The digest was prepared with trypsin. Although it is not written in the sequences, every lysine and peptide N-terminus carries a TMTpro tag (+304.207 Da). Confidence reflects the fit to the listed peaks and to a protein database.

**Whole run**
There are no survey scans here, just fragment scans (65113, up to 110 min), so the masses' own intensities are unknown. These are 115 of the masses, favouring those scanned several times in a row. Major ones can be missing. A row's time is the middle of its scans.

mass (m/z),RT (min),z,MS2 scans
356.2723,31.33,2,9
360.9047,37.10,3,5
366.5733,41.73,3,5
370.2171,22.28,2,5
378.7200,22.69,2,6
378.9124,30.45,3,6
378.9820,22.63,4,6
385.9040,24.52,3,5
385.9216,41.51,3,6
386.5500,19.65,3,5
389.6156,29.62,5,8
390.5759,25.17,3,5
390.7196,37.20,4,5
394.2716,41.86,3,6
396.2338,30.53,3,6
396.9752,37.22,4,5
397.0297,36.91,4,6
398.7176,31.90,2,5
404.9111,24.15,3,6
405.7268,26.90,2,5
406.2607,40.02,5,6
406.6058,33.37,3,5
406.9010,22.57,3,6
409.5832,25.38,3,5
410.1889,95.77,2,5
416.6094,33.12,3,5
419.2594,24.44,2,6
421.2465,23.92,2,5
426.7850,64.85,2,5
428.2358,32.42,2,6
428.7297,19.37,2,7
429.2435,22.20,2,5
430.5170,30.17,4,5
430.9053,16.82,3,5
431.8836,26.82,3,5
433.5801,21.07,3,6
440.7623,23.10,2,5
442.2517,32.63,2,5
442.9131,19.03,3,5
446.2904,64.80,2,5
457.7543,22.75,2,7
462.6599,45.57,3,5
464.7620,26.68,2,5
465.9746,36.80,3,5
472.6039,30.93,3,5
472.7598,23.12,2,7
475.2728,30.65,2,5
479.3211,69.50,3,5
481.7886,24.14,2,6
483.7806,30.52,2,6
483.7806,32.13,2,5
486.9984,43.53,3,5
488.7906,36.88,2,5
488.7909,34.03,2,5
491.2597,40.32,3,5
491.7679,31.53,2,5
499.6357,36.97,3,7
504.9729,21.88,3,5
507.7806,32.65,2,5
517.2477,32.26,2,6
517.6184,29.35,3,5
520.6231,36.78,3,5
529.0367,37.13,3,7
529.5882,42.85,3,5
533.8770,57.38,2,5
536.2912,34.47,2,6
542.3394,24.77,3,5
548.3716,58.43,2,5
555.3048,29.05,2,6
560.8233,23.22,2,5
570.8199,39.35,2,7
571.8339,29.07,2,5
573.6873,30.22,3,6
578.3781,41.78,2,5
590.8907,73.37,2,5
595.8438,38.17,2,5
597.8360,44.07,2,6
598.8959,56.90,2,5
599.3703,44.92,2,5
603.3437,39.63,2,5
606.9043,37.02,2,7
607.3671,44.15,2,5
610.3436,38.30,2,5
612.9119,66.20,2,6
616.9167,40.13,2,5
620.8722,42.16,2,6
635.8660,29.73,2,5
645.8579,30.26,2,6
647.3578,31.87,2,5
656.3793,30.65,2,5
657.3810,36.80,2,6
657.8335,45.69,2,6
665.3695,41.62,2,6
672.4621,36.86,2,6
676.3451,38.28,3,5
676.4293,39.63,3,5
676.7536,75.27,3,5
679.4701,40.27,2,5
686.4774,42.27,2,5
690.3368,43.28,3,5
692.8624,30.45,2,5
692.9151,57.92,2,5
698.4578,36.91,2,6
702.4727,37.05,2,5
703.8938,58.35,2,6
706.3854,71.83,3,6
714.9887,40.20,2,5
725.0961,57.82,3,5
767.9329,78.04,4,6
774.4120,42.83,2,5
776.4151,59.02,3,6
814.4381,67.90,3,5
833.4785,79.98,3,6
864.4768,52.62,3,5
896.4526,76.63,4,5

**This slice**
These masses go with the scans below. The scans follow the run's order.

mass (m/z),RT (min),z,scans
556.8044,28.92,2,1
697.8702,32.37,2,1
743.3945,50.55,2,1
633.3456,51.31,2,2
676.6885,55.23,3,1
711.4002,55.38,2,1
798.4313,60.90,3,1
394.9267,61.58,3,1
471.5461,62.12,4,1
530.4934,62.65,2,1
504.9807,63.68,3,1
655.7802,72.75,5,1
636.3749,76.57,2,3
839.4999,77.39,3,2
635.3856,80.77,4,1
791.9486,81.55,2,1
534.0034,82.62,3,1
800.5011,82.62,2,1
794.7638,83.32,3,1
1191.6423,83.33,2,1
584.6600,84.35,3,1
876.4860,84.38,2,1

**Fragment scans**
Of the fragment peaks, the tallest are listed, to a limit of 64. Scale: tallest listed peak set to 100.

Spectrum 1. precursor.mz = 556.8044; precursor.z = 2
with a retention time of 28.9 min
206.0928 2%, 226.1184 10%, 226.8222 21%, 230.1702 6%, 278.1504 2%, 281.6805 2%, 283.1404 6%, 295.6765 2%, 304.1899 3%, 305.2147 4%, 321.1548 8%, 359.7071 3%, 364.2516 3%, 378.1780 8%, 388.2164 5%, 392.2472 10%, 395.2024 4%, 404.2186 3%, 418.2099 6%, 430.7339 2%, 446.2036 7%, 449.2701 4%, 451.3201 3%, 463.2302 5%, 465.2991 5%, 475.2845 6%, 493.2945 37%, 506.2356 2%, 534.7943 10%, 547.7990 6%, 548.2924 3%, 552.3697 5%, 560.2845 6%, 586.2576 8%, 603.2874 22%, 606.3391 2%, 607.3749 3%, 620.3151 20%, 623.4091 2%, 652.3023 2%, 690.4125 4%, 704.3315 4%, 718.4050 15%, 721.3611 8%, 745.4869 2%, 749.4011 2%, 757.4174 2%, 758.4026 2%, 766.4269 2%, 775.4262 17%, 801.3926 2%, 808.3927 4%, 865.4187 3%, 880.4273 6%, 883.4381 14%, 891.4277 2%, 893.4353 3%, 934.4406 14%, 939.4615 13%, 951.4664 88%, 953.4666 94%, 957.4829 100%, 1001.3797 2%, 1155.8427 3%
Putative IDs: {"STPQGYR": "95%"}
What each peak is: {"283.1404": "internal PQG", "305.2147": "tag ion", "321.1548": "y2-NH3", "364.2516": "a1", "378.1780": "y3-NH3", "392.2472": "b1", "395.2024": "y3", "446.2036": "internal PQGY", "465.2991": "a2", "475.2845": "b2-H2O", "493.2945": "b2", "506.2356": "y4-NH3", "547.7990": "precursor-H2O^2", "548.2924": "precursor-NH3^2", "603.2874": "y5-NH3", "620.3151": "y5", "690.4125": "a4", "704.3315": "y6-NH3", "718.4050": "b4", "721.3611": "y6", "757.4174": "b5-H2O", "758.4026": "b5-NH3", "775.4262": "b5"}

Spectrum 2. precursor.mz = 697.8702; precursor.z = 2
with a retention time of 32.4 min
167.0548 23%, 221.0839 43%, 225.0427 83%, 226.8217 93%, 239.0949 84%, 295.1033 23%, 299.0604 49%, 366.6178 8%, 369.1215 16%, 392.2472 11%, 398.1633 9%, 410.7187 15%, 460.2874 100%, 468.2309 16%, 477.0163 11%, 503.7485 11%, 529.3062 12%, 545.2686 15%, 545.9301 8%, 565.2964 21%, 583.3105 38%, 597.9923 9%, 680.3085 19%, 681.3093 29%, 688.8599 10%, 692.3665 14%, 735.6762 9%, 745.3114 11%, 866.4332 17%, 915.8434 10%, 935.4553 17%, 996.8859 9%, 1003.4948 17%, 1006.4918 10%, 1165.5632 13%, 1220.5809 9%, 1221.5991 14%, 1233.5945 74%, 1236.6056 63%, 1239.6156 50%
Putative IDs: {"SHYQDATLR": "99%"}
What each peak is: {"392.2472": "b1", "410.7187": "b4^2", "460.2874": "y4", "468.2309": "b5^2", "503.7485": "b6^2", "529.3062": "b2", "545.2686": "b7-H2O^2", "688.8599": "precursor-H2O^2", "692.3665": "b3", "866.4332": "y7", "935.4553": "b5", "1003.4948": "y8", "1006.4918": "b6"}

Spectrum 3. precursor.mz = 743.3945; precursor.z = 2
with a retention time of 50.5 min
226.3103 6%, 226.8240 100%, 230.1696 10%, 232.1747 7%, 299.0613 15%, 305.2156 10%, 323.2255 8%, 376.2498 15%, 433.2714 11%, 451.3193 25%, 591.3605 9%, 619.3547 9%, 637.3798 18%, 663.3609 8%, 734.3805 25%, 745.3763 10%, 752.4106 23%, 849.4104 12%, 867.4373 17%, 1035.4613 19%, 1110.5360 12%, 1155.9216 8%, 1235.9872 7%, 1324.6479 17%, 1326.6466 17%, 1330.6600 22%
Putative IDs: {"AGWN(+0.98)DADK": "99%"}
What each peak is: {"305.2156": "tag ion", "376.2498": "b1", "433.2714": "b2", "451.3193": "y1", "591.3605": "a3", "619.3547": "b3", "637.3798": "y3", "734.3805": "b4", "752.4106": "y4", "849.4104": "b5", "867.4373": "y5", "1035.4613": "b7", "1110.5360": "y7"}

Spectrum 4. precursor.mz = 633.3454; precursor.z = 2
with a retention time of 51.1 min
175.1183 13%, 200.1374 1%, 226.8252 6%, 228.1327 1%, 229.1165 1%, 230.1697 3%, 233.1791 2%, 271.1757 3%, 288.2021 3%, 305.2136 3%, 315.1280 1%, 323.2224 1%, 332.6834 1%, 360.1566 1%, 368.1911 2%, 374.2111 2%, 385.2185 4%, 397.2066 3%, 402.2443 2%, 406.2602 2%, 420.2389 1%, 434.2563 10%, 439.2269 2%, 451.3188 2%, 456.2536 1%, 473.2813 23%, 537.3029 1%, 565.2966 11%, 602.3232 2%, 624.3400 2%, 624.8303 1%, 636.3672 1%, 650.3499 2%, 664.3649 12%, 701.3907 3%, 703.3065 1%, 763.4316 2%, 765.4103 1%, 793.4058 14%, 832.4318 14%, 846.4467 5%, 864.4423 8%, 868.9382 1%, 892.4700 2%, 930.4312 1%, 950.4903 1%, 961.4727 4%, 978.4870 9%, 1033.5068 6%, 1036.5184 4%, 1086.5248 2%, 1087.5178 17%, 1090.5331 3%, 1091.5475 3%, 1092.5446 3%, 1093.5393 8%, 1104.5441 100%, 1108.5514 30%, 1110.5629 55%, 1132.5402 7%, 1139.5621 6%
Putative IDs: {"EMVEANLR": "99%"}
What each peak is: {"175.1183": "y1", "271.1757": "y2-NH3", "288.2021": "y2", "305.2136": "tag ion", "315.1280": "internal EAN", "360.1566": "internal MVE", "385.2185": "y3-NH3", "402.2443": "y3", "406.2602": "a1", "434.2563": "b1", "456.2536": "y4-NH3", "473.2813": "y4", "537.3029": "a2", "565.2966": "b2", "602.3232": "y5", "624.3400": "precursor-H2O^2", "624.8303": "precursor-NH3^2", "636.3672": "a3", "664.3649": "b3", "701.3907": "y6", "765.4103": "a4", "793.4058": "b4", "832.4318": "y7", "864.4423": "b5", "950.4903": "a6", "978.4870": "b6"}

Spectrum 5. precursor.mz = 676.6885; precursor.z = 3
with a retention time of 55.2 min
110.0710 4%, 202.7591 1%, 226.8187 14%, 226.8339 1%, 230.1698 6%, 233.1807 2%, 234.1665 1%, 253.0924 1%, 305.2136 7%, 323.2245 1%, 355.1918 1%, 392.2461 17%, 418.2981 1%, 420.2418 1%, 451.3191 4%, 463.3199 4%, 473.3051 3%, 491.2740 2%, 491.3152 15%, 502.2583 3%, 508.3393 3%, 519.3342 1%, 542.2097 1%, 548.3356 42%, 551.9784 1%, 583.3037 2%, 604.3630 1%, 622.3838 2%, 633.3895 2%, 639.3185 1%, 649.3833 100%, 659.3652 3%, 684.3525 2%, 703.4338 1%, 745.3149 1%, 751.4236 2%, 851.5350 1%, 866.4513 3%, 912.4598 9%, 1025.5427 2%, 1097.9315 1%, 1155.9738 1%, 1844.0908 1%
Putative IDs: {"DYTLDIHDENGK": "99%"}
What each peak is: {"110.0710": "immonium H", "305.2136": "tag ion", "392.2461": "a1", "420.2418": "b1", "451.3191": "y1", "491.3152": "y2-NH3", "502.2583": "y6^2", "508.3393": "y2", "583.3037": "b2", "622.3838": "y3", "639.3185": "b8^2", "684.3525": "b3", "751.4236": "y4", "866.4513": "y5", "912.4598": "b5", "1025.5427": "b6"}

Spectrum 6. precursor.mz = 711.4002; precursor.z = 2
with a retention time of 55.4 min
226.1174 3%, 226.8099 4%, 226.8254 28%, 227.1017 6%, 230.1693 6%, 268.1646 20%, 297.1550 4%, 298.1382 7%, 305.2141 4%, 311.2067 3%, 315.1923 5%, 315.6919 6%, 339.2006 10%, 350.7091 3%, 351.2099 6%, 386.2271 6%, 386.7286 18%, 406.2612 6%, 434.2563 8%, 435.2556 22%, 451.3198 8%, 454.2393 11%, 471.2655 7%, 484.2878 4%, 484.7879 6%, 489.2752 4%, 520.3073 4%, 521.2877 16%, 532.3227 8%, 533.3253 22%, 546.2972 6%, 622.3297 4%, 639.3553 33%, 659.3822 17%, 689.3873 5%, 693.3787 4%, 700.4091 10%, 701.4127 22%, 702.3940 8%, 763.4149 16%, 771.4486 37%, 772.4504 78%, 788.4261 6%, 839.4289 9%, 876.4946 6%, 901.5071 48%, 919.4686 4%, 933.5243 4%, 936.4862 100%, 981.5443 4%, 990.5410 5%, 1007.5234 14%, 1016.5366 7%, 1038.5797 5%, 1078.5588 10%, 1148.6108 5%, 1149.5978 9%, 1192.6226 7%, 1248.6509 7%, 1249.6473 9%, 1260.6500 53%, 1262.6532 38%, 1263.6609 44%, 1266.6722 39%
Putative IDs: {"TDLELGGTGVR": "99%"}
What each peak is: {"305.2141": "tag ion", "406.2612": "b1", "471.2655": "y5-H2O", "489.2752": "y5", "521.2877": "b2", "546.2972": "y6", "659.3822": "y7", "702.3940": "precursor-H2O^2", "763.4149": "b4", "788.4261": "y8", "876.4946": "b5", "901.5071": "y9", "933.5243": "b6", "990.5410": "b7", "1016.5366": "y10", "1148.6108": "b9"}

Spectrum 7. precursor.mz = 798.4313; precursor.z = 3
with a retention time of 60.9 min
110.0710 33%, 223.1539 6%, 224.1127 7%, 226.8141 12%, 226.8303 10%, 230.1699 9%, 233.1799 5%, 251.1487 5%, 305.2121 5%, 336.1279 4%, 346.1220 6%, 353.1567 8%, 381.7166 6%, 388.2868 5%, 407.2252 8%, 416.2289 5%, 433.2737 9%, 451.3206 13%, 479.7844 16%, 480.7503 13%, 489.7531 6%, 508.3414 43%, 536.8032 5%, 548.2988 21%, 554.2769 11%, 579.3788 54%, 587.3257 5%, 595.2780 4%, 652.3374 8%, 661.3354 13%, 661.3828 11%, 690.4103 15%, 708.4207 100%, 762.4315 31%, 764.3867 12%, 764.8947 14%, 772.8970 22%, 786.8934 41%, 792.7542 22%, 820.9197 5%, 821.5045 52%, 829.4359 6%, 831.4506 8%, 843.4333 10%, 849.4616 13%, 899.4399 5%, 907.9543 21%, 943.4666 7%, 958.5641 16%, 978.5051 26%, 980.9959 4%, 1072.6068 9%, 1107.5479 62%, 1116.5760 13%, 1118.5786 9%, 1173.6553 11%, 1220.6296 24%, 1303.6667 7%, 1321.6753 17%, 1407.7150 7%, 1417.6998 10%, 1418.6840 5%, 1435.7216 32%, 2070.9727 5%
Putative IDs: {"QDLTSEEITNHIEAGK": "99%"}
What each peak is: {"110.0710": "immonium H", "223.1539": "internal HI-CO", "251.1487": "internal HI", "305.2121": "tag ion", "346.1220": "internal SEE", "353.1567": "internal TNH", "433.2737": "b1", "451.3206": "y1", "479.7844": "y6^2", "508.3414": "y2", "536.8032": "y7^2", "548.2988": "b2", "579.3788": "y3", "587.3257": "y8^2", "661.3828": "b3", "690.4103": "y4-H2O", "708.4207": "y4", "762.4315": "b4", "786.8934": "b11^2", "792.7542": "precursor-NH3^3", "821.5045": "y5", "831.4506": "b5-H2O", "843.4333": "b12^2", "849.4616": "b5", "899.4399": "b13-NH3^2", "907.9543": "b13^2", "943.4666": "b14^2", "958.5641": "y6", "978.5051": "b6", "1072.6068": "y7", "1107.5479": "b7", "1173.6553": "y8", "1220.6296": "b8", "1303.6667": "b9-H2O", "1321.6753": "b9", "1417.6998": "b10-H2O", "1418.6840": "b10-NH3", "1435.7216": "b10"}

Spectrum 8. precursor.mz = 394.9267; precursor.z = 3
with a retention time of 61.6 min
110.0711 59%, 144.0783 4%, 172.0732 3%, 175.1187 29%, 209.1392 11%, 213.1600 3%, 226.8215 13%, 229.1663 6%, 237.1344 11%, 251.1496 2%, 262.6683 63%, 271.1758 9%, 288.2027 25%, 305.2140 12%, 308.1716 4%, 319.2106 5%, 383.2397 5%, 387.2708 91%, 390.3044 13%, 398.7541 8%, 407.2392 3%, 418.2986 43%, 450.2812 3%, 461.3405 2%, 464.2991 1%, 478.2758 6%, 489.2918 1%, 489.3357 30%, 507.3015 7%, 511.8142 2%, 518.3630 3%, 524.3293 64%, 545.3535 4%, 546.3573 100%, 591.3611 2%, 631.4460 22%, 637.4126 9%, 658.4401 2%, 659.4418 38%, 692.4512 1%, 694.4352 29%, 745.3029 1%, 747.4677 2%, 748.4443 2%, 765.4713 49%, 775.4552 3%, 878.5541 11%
Putative IDs: {"LAGLHVLR": "99%"}
What each peak is: {"110.0711": "immonium H", "175.1187": "y1", "209.1392": "internal HV-CO", "213.1600": "internal VL", "237.1344": "internal HV", "251.1496": "internal LH", "262.6683": "y4^2", "271.1758": "y2-NH3", "288.2027": "y2", "305.2140": "tag ion", "308.1716": "internal GLH", "319.2106": "y5^2", "383.2397": "y7^2", "387.2708": "y3", "390.3044": "a1", "398.7541": "b5^2", "407.2392": "internal GLHV", "418.2986": "b1", "461.3405": "a2", "489.3357": "b2", "507.3015": "y4-NH3", "518.3630": "a3", "524.3293": "y4", "546.3573": "b3", "631.4460": "a4", "637.4126": "y5", "659.4418": "b4", "694.4352": "y6", "748.4443": "y7-NH3", "765.4713": "y7"}

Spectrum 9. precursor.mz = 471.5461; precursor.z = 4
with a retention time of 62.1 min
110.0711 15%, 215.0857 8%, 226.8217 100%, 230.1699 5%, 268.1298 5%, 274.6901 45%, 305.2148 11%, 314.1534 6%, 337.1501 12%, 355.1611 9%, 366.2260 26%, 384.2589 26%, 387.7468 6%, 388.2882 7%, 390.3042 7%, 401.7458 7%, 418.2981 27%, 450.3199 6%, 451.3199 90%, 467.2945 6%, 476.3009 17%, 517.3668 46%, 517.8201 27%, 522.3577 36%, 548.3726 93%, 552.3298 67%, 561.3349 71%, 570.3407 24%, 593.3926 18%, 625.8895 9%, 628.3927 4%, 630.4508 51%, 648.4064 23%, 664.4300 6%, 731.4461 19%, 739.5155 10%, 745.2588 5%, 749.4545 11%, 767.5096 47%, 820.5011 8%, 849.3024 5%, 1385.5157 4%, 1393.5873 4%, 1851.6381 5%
Putative IDs: {"LLVHPSTSPVPK": "95%", "LVLHPSTSPVPK": "5%"}
What each peak is, assuming the first: {"110.0711": "immonium H", "274.6901": "y2^2", "305.2148": "tag ion", "384.2589": "b4^2", "390.3042": "a1", "418.2981": "b1", "451.3199": "y1", "476.3009": "b6^2", "517.8201": "b7-H2O^2", "548.3726": "y2", "561.3349": "b8-H2O^2", "570.3407": "b8^2", "628.3927": "precursor^3", "630.4508": "b3", "739.5155": "a4", "767.5096": "b4"}

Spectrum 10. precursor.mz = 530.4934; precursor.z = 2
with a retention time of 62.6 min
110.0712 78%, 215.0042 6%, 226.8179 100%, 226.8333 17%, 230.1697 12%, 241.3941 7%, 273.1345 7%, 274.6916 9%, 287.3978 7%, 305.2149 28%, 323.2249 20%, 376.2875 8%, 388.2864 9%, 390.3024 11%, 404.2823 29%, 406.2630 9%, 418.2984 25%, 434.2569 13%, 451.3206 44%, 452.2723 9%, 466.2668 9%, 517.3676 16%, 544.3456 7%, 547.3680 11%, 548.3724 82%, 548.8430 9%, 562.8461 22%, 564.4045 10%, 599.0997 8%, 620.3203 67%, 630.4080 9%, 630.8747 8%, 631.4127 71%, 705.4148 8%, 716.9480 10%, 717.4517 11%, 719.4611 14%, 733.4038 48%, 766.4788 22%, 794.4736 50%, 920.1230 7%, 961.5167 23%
Putative IDs: no confident match

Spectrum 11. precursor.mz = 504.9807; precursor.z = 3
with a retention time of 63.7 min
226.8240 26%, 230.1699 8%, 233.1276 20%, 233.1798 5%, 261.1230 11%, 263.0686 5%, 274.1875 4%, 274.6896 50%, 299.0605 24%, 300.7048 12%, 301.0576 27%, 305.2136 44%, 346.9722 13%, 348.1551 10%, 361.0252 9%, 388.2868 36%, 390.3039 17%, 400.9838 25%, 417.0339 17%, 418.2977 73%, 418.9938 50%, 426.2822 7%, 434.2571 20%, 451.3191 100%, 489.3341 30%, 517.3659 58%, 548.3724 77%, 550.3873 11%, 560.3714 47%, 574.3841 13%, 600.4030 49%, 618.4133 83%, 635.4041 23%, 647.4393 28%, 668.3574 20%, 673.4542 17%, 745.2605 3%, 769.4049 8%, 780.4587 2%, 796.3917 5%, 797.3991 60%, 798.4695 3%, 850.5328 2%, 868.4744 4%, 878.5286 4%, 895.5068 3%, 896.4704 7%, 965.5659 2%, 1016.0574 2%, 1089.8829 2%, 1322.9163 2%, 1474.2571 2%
Putative IDs: {"LVTPYSPK": "99%"}
What each peak is: {"233.1276": "internal PY-CO", "261.1230": "internal PY", "274.6896": "y2^2", "305.2136": "tag ion", "348.1551": "internal PYS", "390.3039": "a1", "418.2977": "b1", "451.3191": "y1", "517.3659": "b2", "548.3724": "y2", "600.4030": "b3-H2O", "618.4133": "b3", "635.4041": "y3", "780.4587": "y4-H2O", "798.4695": "y4", "850.5328": "a5", "878.5286": "b5", "965.5659": "b6"}

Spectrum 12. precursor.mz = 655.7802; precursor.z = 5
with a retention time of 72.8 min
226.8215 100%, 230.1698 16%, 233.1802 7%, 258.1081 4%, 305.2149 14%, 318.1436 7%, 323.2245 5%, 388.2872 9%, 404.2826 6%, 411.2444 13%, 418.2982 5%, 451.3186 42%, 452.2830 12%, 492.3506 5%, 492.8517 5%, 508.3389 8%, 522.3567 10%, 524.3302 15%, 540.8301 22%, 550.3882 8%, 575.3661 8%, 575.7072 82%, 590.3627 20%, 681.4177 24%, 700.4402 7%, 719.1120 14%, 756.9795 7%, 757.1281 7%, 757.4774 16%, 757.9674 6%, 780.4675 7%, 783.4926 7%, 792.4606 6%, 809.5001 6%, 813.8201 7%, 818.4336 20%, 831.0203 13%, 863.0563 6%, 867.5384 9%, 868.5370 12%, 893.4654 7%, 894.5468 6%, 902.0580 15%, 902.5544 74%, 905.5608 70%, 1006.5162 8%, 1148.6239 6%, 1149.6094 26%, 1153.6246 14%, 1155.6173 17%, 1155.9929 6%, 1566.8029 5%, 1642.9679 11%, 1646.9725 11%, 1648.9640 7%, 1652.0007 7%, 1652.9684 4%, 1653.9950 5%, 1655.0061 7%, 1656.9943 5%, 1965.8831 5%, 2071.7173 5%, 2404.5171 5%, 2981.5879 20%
Putative IDs: {"VKEDVLKPYGLNSTYMIHVR": "95%"}
What each peak is: {"305.2149": "tag ion", "318.1436": "internal PYG", "404.2826": "b1", "411.2444": "y3", "524.3302": "y4", "540.8301": "b4^2", "575.7072": "b7^3", "590.3627": "b5^2", "681.4177": "b10^3", "719.1120": "b11^3", "757.1281": "b12^3", "818.4336": "y6", "863.0563": "b7^2", "1006.5162": "y8"}

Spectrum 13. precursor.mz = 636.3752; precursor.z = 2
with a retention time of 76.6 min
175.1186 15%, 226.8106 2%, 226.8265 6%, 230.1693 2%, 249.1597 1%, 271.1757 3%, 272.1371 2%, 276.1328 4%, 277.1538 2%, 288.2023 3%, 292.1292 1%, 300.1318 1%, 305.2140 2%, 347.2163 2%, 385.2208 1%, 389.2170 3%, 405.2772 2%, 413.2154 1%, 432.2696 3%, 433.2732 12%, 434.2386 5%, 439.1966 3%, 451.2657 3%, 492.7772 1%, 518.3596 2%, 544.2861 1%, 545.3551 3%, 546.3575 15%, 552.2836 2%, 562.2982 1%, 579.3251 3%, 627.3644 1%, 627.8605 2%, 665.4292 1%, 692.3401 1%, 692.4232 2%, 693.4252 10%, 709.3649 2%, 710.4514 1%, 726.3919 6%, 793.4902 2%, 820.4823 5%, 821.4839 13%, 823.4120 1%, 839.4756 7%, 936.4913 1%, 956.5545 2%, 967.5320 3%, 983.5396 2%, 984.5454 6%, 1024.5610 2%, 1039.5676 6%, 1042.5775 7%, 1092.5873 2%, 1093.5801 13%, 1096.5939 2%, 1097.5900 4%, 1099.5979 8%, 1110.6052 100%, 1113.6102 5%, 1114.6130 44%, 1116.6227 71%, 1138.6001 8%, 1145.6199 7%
Putative IDs: {"QIFQYLR": "99%"}
What each peak is: {"175.1186": "y1", "271.1757": "y2-NH3", "288.2023": "y2", "305.2140": "tag ion", "389.2170": "internal IFQ", "405.2772": "a1", "433.2732": "b1", "434.2386": "y3-NH3", "439.1966": "internal FQY", "451.2657": "y3", "518.3596": "a2", "546.3575": "b2", "552.2836": "internal IFQY", "562.2982": "y4-NH3", "579.3251": "y4", "627.3644": "precursor-H2O^2", "627.8605": "precursor-NH3^2", "665.4292": "a3", "693.4252": "b3", "709.3649": "y5-NH3", "726.3919": "y5", "793.4902": "a4", "821.4839": "b4", "839.4756": "y6", "956.5545": "a5", "984.5454": "b5"}

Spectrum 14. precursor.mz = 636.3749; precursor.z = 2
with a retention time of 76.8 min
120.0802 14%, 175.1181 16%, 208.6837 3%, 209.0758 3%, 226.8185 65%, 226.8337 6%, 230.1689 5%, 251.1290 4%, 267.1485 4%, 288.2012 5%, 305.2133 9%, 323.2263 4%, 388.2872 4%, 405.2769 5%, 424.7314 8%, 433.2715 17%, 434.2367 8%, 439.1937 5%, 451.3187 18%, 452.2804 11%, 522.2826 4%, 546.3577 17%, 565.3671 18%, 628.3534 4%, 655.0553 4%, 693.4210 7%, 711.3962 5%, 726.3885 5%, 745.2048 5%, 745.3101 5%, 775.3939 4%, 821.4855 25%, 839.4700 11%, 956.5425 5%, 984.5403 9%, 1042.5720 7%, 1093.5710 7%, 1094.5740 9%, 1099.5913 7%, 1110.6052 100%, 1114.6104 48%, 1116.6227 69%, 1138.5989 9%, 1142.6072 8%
The same precursor as scan 13 and at about the same time. Shared peaks include that scan's b2, b3, b4, b5, y1, y2, y5 and y6.
Putative IDs: {"QIFQYLR": "99%"}
What each peak is: {"120.0802": "immonium F", "175.1181": "y1", "288.2012": "y2", "305.2133": "tag ion", "405.2769": "a1", "433.2715": "b1", "434.2367": "y3-NH3", "439.1937": "internal FQY", "546.3577": "b2", "693.4210": "b3", "726.3885": "y5", "821.4855": "b4", "839.4700": "y6", "956.5425": "a5", "984.5403": "b5"}

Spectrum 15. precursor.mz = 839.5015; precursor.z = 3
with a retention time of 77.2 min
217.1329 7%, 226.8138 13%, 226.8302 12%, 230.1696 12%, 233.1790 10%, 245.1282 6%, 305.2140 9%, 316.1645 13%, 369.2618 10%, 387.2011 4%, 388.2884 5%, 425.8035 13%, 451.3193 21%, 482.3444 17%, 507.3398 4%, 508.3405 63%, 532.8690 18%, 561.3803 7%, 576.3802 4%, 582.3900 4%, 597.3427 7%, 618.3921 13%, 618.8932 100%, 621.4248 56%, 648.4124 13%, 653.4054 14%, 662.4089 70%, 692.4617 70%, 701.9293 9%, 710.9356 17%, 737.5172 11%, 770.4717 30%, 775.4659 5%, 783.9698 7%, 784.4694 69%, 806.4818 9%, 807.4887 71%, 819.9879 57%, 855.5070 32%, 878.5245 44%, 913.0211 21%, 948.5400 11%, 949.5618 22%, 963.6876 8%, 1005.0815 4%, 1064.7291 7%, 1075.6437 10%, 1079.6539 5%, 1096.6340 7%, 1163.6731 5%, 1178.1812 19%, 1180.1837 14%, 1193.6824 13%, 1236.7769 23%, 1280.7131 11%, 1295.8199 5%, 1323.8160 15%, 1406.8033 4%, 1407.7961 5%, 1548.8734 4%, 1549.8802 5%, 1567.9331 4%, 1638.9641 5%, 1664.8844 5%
Putative IDs: {"KLLTGDSPFAAN(+0.98)ALGK": "99%"}
What each peak is: {"217.1329": "internal PF-CO", "245.1282": "internal PF", "305.2140": "tag ion", "316.1645": "internal PFA", "369.2618": "b1^2", "387.2011": "internal PFAA", "425.8035": "b2^2", "451.3193": "y1", "482.3444": "b3^2", "508.3405": "y2", "532.8690": "b4^2", "561.3803": "b5^2", "597.3427": "y9^2", "618.8932": "b6^2", "621.4248": "y3", "653.4054": "b7-H2O^2", "662.4089": "b7^2", "692.4617": "y4", "701.9293": "b8-H2O^2", "710.9356": "b8^2", "737.5172": "b1", "775.4659": "b9-H2O^2", "784.4694": "b9^2", "807.4887": "y5", "819.9879": "b10^2", "855.5070": "b11^2", "878.5245": "y6", "913.0211": "b12^2", "948.5400": "b13^2", "949.5618": "y7", "963.6876": "b3", "1005.0815": "b14^2", "1064.7291": "b4", "1096.6340": "y8", "1193.6824": "y9", "1236.7769": "b6", "1280.7131": "y10", "1295.8199": "a7", "1323.8160": "b7", "1567.9331": "b9", "1638.9641": "b10"}

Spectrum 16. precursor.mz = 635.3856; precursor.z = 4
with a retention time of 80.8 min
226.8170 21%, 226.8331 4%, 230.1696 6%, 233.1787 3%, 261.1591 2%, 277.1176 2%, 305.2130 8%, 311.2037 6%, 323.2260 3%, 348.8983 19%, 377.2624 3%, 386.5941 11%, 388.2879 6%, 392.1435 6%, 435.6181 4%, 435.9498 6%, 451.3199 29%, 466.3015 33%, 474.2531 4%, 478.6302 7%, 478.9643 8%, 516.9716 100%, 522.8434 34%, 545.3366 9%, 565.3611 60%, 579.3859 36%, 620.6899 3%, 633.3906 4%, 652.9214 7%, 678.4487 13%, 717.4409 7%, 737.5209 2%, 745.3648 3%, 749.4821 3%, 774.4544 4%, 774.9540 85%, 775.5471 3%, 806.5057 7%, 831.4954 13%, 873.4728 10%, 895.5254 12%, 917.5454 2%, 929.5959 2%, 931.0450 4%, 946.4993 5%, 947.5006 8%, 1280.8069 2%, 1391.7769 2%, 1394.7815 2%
Putative IDs: {"KGHLIFEDIAGAINK": "99%"}
What each peak is: {"261.1591": "internal IF", "277.1176": "internal FE", "305.2130": "tag ion", "311.2037": "b3^3", "348.8983": "b4^3", "386.5941": "b5^3", "392.1435": "internal FED", "435.6181": "b6^3", "435.9498": "b6^3+i", "451.3199": "y1", "466.3015": "b3^2", "478.6302": "b7^3", "478.9643": "b7^3+i", "516.9716": "b8^3", "522.8434": "b4^2", "565.3611": "y2", "579.3859": "b5^2", "652.9214": "b6^2", "678.4487": "y3", "717.4409": "b7^2", "737.5209": "b1", "749.4821": "y4", "774.9540": "b8^2", "806.5057": "y5", "831.4954": "b9^2", "895.5254": "b11^2", "931.0450": "b12^2"}

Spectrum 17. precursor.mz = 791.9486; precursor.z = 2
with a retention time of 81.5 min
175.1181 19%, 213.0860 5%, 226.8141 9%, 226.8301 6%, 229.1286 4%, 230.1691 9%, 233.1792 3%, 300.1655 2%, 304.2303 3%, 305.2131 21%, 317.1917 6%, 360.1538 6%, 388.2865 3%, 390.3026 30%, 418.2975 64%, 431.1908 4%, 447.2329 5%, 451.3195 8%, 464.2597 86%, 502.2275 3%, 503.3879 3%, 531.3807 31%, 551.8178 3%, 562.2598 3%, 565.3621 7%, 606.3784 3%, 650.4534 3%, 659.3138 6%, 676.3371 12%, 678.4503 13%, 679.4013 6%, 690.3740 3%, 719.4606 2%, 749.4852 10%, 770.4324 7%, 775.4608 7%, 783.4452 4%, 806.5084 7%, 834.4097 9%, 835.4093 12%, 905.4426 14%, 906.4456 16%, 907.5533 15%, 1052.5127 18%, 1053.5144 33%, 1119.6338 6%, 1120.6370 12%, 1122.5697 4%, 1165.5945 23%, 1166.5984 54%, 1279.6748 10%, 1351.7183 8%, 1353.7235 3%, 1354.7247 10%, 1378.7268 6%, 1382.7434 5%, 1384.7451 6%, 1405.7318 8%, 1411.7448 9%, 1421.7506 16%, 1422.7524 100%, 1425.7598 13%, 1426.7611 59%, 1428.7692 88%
Putative IDs: {"IIFAGTPDFAAR": "99%"}
What each peak is: {"175.1181": "y1", "229.1286": "y2-NH3", "300.1655": "y3-NH3", "305.2131": "tag ion", "317.1917": "y3", "360.1538": "internal PDF", "390.3026": "a1", "418.2975": "b1", "431.1908": "internal PDFA", "447.2329": "y4-NH3", "464.2597": "y4", "502.2275": "internal PDFAA", "503.3879": "a2", "531.3807": "b2", "562.2598": "y5-NH3", "650.4534": "a3", "659.3138": "y6-NH3", "676.3371": "y6", "678.4503": "b3", "749.4852": "b4", "806.5084": "b5", "834.4097": "y8", "905.4426": "y9", "906.4456": "y9+i", "907.5533": "b6", "1052.5127": "y10", "1119.6338": "b8", "1165.5945": "y11"}

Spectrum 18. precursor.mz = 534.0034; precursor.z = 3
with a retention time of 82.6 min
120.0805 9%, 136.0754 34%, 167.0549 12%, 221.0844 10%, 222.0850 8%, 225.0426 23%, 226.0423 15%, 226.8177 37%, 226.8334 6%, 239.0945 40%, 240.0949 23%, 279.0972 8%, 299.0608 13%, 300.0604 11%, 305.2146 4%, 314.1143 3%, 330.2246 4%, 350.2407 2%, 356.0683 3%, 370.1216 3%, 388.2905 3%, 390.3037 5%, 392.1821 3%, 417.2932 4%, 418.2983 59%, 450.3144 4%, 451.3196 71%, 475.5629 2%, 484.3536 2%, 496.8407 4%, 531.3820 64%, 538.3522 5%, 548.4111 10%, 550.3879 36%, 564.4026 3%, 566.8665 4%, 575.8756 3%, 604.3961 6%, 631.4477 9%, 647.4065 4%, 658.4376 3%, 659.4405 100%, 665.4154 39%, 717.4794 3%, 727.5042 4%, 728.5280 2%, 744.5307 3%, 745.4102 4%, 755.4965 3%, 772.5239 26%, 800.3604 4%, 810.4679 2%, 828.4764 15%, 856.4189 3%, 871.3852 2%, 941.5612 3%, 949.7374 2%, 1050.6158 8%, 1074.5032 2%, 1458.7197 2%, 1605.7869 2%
Putative IDs: {"LLQIYDVK": "99%"}
What each peak is: {"136.0754": "immonium Y", "279.0972": "internal YD", "305.2146": "tag ion", "390.3037": "a1", "392.1821": "internal IYD", "418.2983": "b1", "451.3196": "y1", "531.3820": "b2", "550.3879": "y2", "631.4477": "a3", "647.4065": "y3-H2O", "659.4405": "b3", "665.4154": "y3", "744.5307": "a4", "755.4965": "b4-NH3", "772.5239": "b4", "810.4679": "y4-H2O", "828.4764": "y4", "941.5612": "y5", "1050.6158": "b6"}

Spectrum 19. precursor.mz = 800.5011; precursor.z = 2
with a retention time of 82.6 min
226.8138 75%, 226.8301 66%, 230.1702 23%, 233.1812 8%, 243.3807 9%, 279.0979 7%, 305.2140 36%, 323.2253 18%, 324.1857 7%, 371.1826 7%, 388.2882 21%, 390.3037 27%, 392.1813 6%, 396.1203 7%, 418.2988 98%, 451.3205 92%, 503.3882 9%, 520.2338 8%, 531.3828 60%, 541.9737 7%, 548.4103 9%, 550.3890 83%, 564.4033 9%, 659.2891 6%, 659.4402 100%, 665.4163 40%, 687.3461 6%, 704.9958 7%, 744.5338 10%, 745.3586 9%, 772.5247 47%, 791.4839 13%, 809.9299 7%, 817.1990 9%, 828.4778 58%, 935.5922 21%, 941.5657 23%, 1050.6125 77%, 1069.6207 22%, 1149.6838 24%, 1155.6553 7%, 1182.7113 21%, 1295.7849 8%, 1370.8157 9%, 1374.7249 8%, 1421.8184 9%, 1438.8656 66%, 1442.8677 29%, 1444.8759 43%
The same neutral mass as scan 18, in a different charge state and at about the same time. Shared peaks include scan 18's b3, b4, b6, y1, y2, y3, y4 and y5.
Putative IDs: {"LLQIYDVK": "99%"}
What each peak is: {"279.0979": "internal YD", "305.2140": "tag ion", "390.3037": "a1", "392.1813": "internal IYD", "418.2988": "b1", "451.3205": "y1", "503.3882": "a2", "531.3828": "b2", "550.3890": "y2", "659.4402": "b3", "665.4163": "y3", "744.5338": "a4", "772.5247": "b4", "828.4778": "y4", "935.5922": "b5", "941.5657": "y5", "1050.6125": "b6", "1069.6207": "y6", "1149.6838": "b7", "1182.7113": "y7"}

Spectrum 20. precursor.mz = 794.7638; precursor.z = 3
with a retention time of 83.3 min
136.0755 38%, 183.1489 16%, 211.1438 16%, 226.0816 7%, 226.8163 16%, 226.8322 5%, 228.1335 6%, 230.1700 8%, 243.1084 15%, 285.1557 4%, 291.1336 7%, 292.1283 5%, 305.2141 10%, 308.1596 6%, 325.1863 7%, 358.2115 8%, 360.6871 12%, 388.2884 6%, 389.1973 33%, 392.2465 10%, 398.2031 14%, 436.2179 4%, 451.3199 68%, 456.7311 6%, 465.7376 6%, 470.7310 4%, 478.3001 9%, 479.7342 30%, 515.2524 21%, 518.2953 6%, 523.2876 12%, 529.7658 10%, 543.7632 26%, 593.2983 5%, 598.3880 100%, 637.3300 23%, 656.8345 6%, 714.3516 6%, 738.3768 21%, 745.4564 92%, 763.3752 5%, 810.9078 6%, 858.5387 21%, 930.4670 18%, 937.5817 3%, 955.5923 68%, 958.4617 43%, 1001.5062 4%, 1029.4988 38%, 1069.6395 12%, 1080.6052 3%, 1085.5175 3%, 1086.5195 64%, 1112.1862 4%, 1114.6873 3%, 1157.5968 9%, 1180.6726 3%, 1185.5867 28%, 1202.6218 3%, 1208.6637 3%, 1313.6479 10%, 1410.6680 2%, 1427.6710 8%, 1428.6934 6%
Putative IDs: {"SMNTGYAGVQNPLFFK": "99%"}
What each peak is: {"136.0755": "immonium Y", "183.1489": "internal PL-CO", "211.1438": "internal PL", "228.1335": "internal VQ", "243.1084": "internal QN", "285.1557": "internal GVQ", "292.1283": "internal GYA", "305.2141": "tag ion", "325.1863": "internal NPL", "358.2115": "internal PLF", "392.2465": "b1", "451.3199": "y1", "478.3001": "y5^2", "523.2876": "b2", "598.3880": "y2", "637.3300": "b3", "738.3768": "b4", "745.4564": "y3", "858.5387": "y4", "930.4670": "a6", "955.5923": "y5", "958.4617": "b6", "1001.5062": "a7", "1029.4988": "b7", "1069.6395": "y6", "1086.5195": "b8", "1157.5968": "a9", "1180.6726": "y7-NH3", "1185.5867": "b9", "1313.6479": "b10", "1410.6680": "b11-NH3"}

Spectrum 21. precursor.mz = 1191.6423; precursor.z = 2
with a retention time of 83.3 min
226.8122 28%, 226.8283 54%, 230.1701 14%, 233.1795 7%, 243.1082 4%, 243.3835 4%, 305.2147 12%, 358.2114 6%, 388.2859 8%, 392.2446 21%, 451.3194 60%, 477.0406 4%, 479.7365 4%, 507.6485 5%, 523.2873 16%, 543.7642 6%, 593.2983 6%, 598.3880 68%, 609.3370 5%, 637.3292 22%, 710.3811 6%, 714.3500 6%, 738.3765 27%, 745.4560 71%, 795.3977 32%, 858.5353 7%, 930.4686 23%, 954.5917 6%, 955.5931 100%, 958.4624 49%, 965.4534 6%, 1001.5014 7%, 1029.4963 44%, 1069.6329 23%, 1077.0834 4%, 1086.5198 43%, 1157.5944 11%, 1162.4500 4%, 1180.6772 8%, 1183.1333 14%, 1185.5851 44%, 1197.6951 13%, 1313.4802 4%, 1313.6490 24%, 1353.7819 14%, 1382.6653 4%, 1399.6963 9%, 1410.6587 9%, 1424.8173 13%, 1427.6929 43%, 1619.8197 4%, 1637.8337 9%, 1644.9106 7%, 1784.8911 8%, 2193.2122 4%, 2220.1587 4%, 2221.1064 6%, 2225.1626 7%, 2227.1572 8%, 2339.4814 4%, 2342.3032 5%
The same neutral mass as scan 20, in a different charge state and at about the same time. Shared peaks include scan 20's b9, b10, y1, y2, y3, y4, y5 and y6.
Putative IDs: {"SMNTGYAGVQNPLFFK": "99%"}
What each peak is: {"243.1082": "internal QN", "305.2147": "tag ion", "358.2114": "internal PLF", "392.2446": "b1", "451.3194": "y1", "523.2873": "b2", "598.3880": "y2", "609.3370": "a3", "637.3292": "b3", "710.3811": "a4", "738.3765": "b4", "745.4560": "y3", "795.3977": "b5", "858.5353": "y4", "930.4686": "a6", "955.5931": "y5", "958.4624": "b6", "1001.5014": "a7", "1029.4963": "b7", "1069.6329": "y6", "1086.5198": "b8", "1157.5944": "a9", "1180.6772": "y7-NH3", "1183.1333": "precursor-NH3^2", "1185.5851": "b9", "1197.6951": "y7", "1313.6490": "b10", "1353.7819": "y9", "1399.6963": "a11", "1410.6587": "b11-NH3", "1424.8173": "y10", "1427.6929": "b11", "1619.8197": "b13-H2O", "1637.8337": "b13", "1644.9106": "y12", "1784.8911": "b14"}

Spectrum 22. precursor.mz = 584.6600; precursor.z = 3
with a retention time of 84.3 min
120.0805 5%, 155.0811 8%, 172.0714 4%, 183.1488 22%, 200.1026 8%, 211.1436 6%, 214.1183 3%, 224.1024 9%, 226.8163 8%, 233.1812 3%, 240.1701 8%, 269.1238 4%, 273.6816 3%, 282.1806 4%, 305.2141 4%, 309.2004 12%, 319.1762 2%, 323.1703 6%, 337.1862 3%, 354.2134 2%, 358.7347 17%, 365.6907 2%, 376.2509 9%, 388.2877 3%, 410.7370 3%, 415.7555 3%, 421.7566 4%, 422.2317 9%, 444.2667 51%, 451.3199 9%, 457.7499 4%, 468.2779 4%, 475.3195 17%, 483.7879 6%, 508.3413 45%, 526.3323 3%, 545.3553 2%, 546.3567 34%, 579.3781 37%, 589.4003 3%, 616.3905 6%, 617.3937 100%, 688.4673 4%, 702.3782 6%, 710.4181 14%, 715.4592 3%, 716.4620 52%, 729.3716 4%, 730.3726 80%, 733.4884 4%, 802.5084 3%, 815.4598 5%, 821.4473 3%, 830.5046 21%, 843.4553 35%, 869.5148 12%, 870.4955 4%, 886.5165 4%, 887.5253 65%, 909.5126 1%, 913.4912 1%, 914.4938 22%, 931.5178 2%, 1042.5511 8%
Putative IDs: {"YDFLAQMAGK": "99%"}
What each peak is: {"120.0805": "immonium F", "305.2141": "tag ion", "451.3199": "y1", "468.2779": "b1", "508.3413": "y2", "579.3781": "y3", "702.3782": "a3", "710.4181": "y4", "730.3726": "b3", "815.4598": "a4", "821.4473": "y5-NH3", "843.4553": "b4", "909.5126": "y6", "914.4938": "b5", "1042.5511": "b6"}

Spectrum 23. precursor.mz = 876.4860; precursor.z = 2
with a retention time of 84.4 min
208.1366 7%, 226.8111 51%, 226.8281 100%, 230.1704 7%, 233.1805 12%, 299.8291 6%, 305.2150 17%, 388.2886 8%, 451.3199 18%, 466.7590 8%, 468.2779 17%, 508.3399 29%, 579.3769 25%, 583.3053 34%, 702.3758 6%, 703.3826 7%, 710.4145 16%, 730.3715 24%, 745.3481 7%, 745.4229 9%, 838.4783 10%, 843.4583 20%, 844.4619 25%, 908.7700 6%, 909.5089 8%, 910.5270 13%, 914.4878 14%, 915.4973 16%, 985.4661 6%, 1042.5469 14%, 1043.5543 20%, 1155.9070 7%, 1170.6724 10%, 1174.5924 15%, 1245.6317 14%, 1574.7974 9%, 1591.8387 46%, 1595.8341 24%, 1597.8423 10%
The same neutral mass as scan 22, at another charge and at about the same time. The peaks in common include that scan's b4, b5, b6, y1, y2, y3, y4 and y6.
Putative IDs: {"YDFLAQMAGK": "99%"}
What each peak is: {"305.2150": "tag ion", "451.3199": "y1", "468.2779": "b1", "508.3399": "y2", "579.3769": "y3", "583.3053": "b2", "702.3758": "a3", "710.4145": "y4", "730.3715": "b3", "838.4783": "y5", "843.4583": "b4", "909.5089": "y6", "914.4878": "b5", "915.4973": "b5+i", "1042.5469": "b6"}

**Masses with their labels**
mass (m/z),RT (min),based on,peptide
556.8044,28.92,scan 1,STPQGYR
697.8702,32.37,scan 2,SHYQDATLR
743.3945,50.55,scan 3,AGWN(+0.98)DADK
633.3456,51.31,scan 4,EMVEANLR
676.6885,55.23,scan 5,DYTLDIHDENGK
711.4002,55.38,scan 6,TDLELGGTGVR
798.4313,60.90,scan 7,QDLTSEEITNHIEAGK
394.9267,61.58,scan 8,LAGLHVLR
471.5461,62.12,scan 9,LLVHPSTSPVPK
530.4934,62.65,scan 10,unknown
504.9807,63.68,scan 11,LVTPYSPK
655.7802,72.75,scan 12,VKEDVLKPYGLNSTYMIHVR
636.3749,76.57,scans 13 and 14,QIFQYLR
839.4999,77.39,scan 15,KLLTGDSPFAAN(+0.98)ALGK
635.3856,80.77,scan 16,KGHLIFEDIAGAINK
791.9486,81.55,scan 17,IIFAGTPDFAAR
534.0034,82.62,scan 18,LLQIYDVK
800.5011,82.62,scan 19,LLQIYDVK
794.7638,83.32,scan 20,SMNTGYAGVQNPLFFK
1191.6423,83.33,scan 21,SMNTGYAGVQNPLFFK
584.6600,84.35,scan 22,YDFLAQMAGK
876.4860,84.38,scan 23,YDFLAQMAGK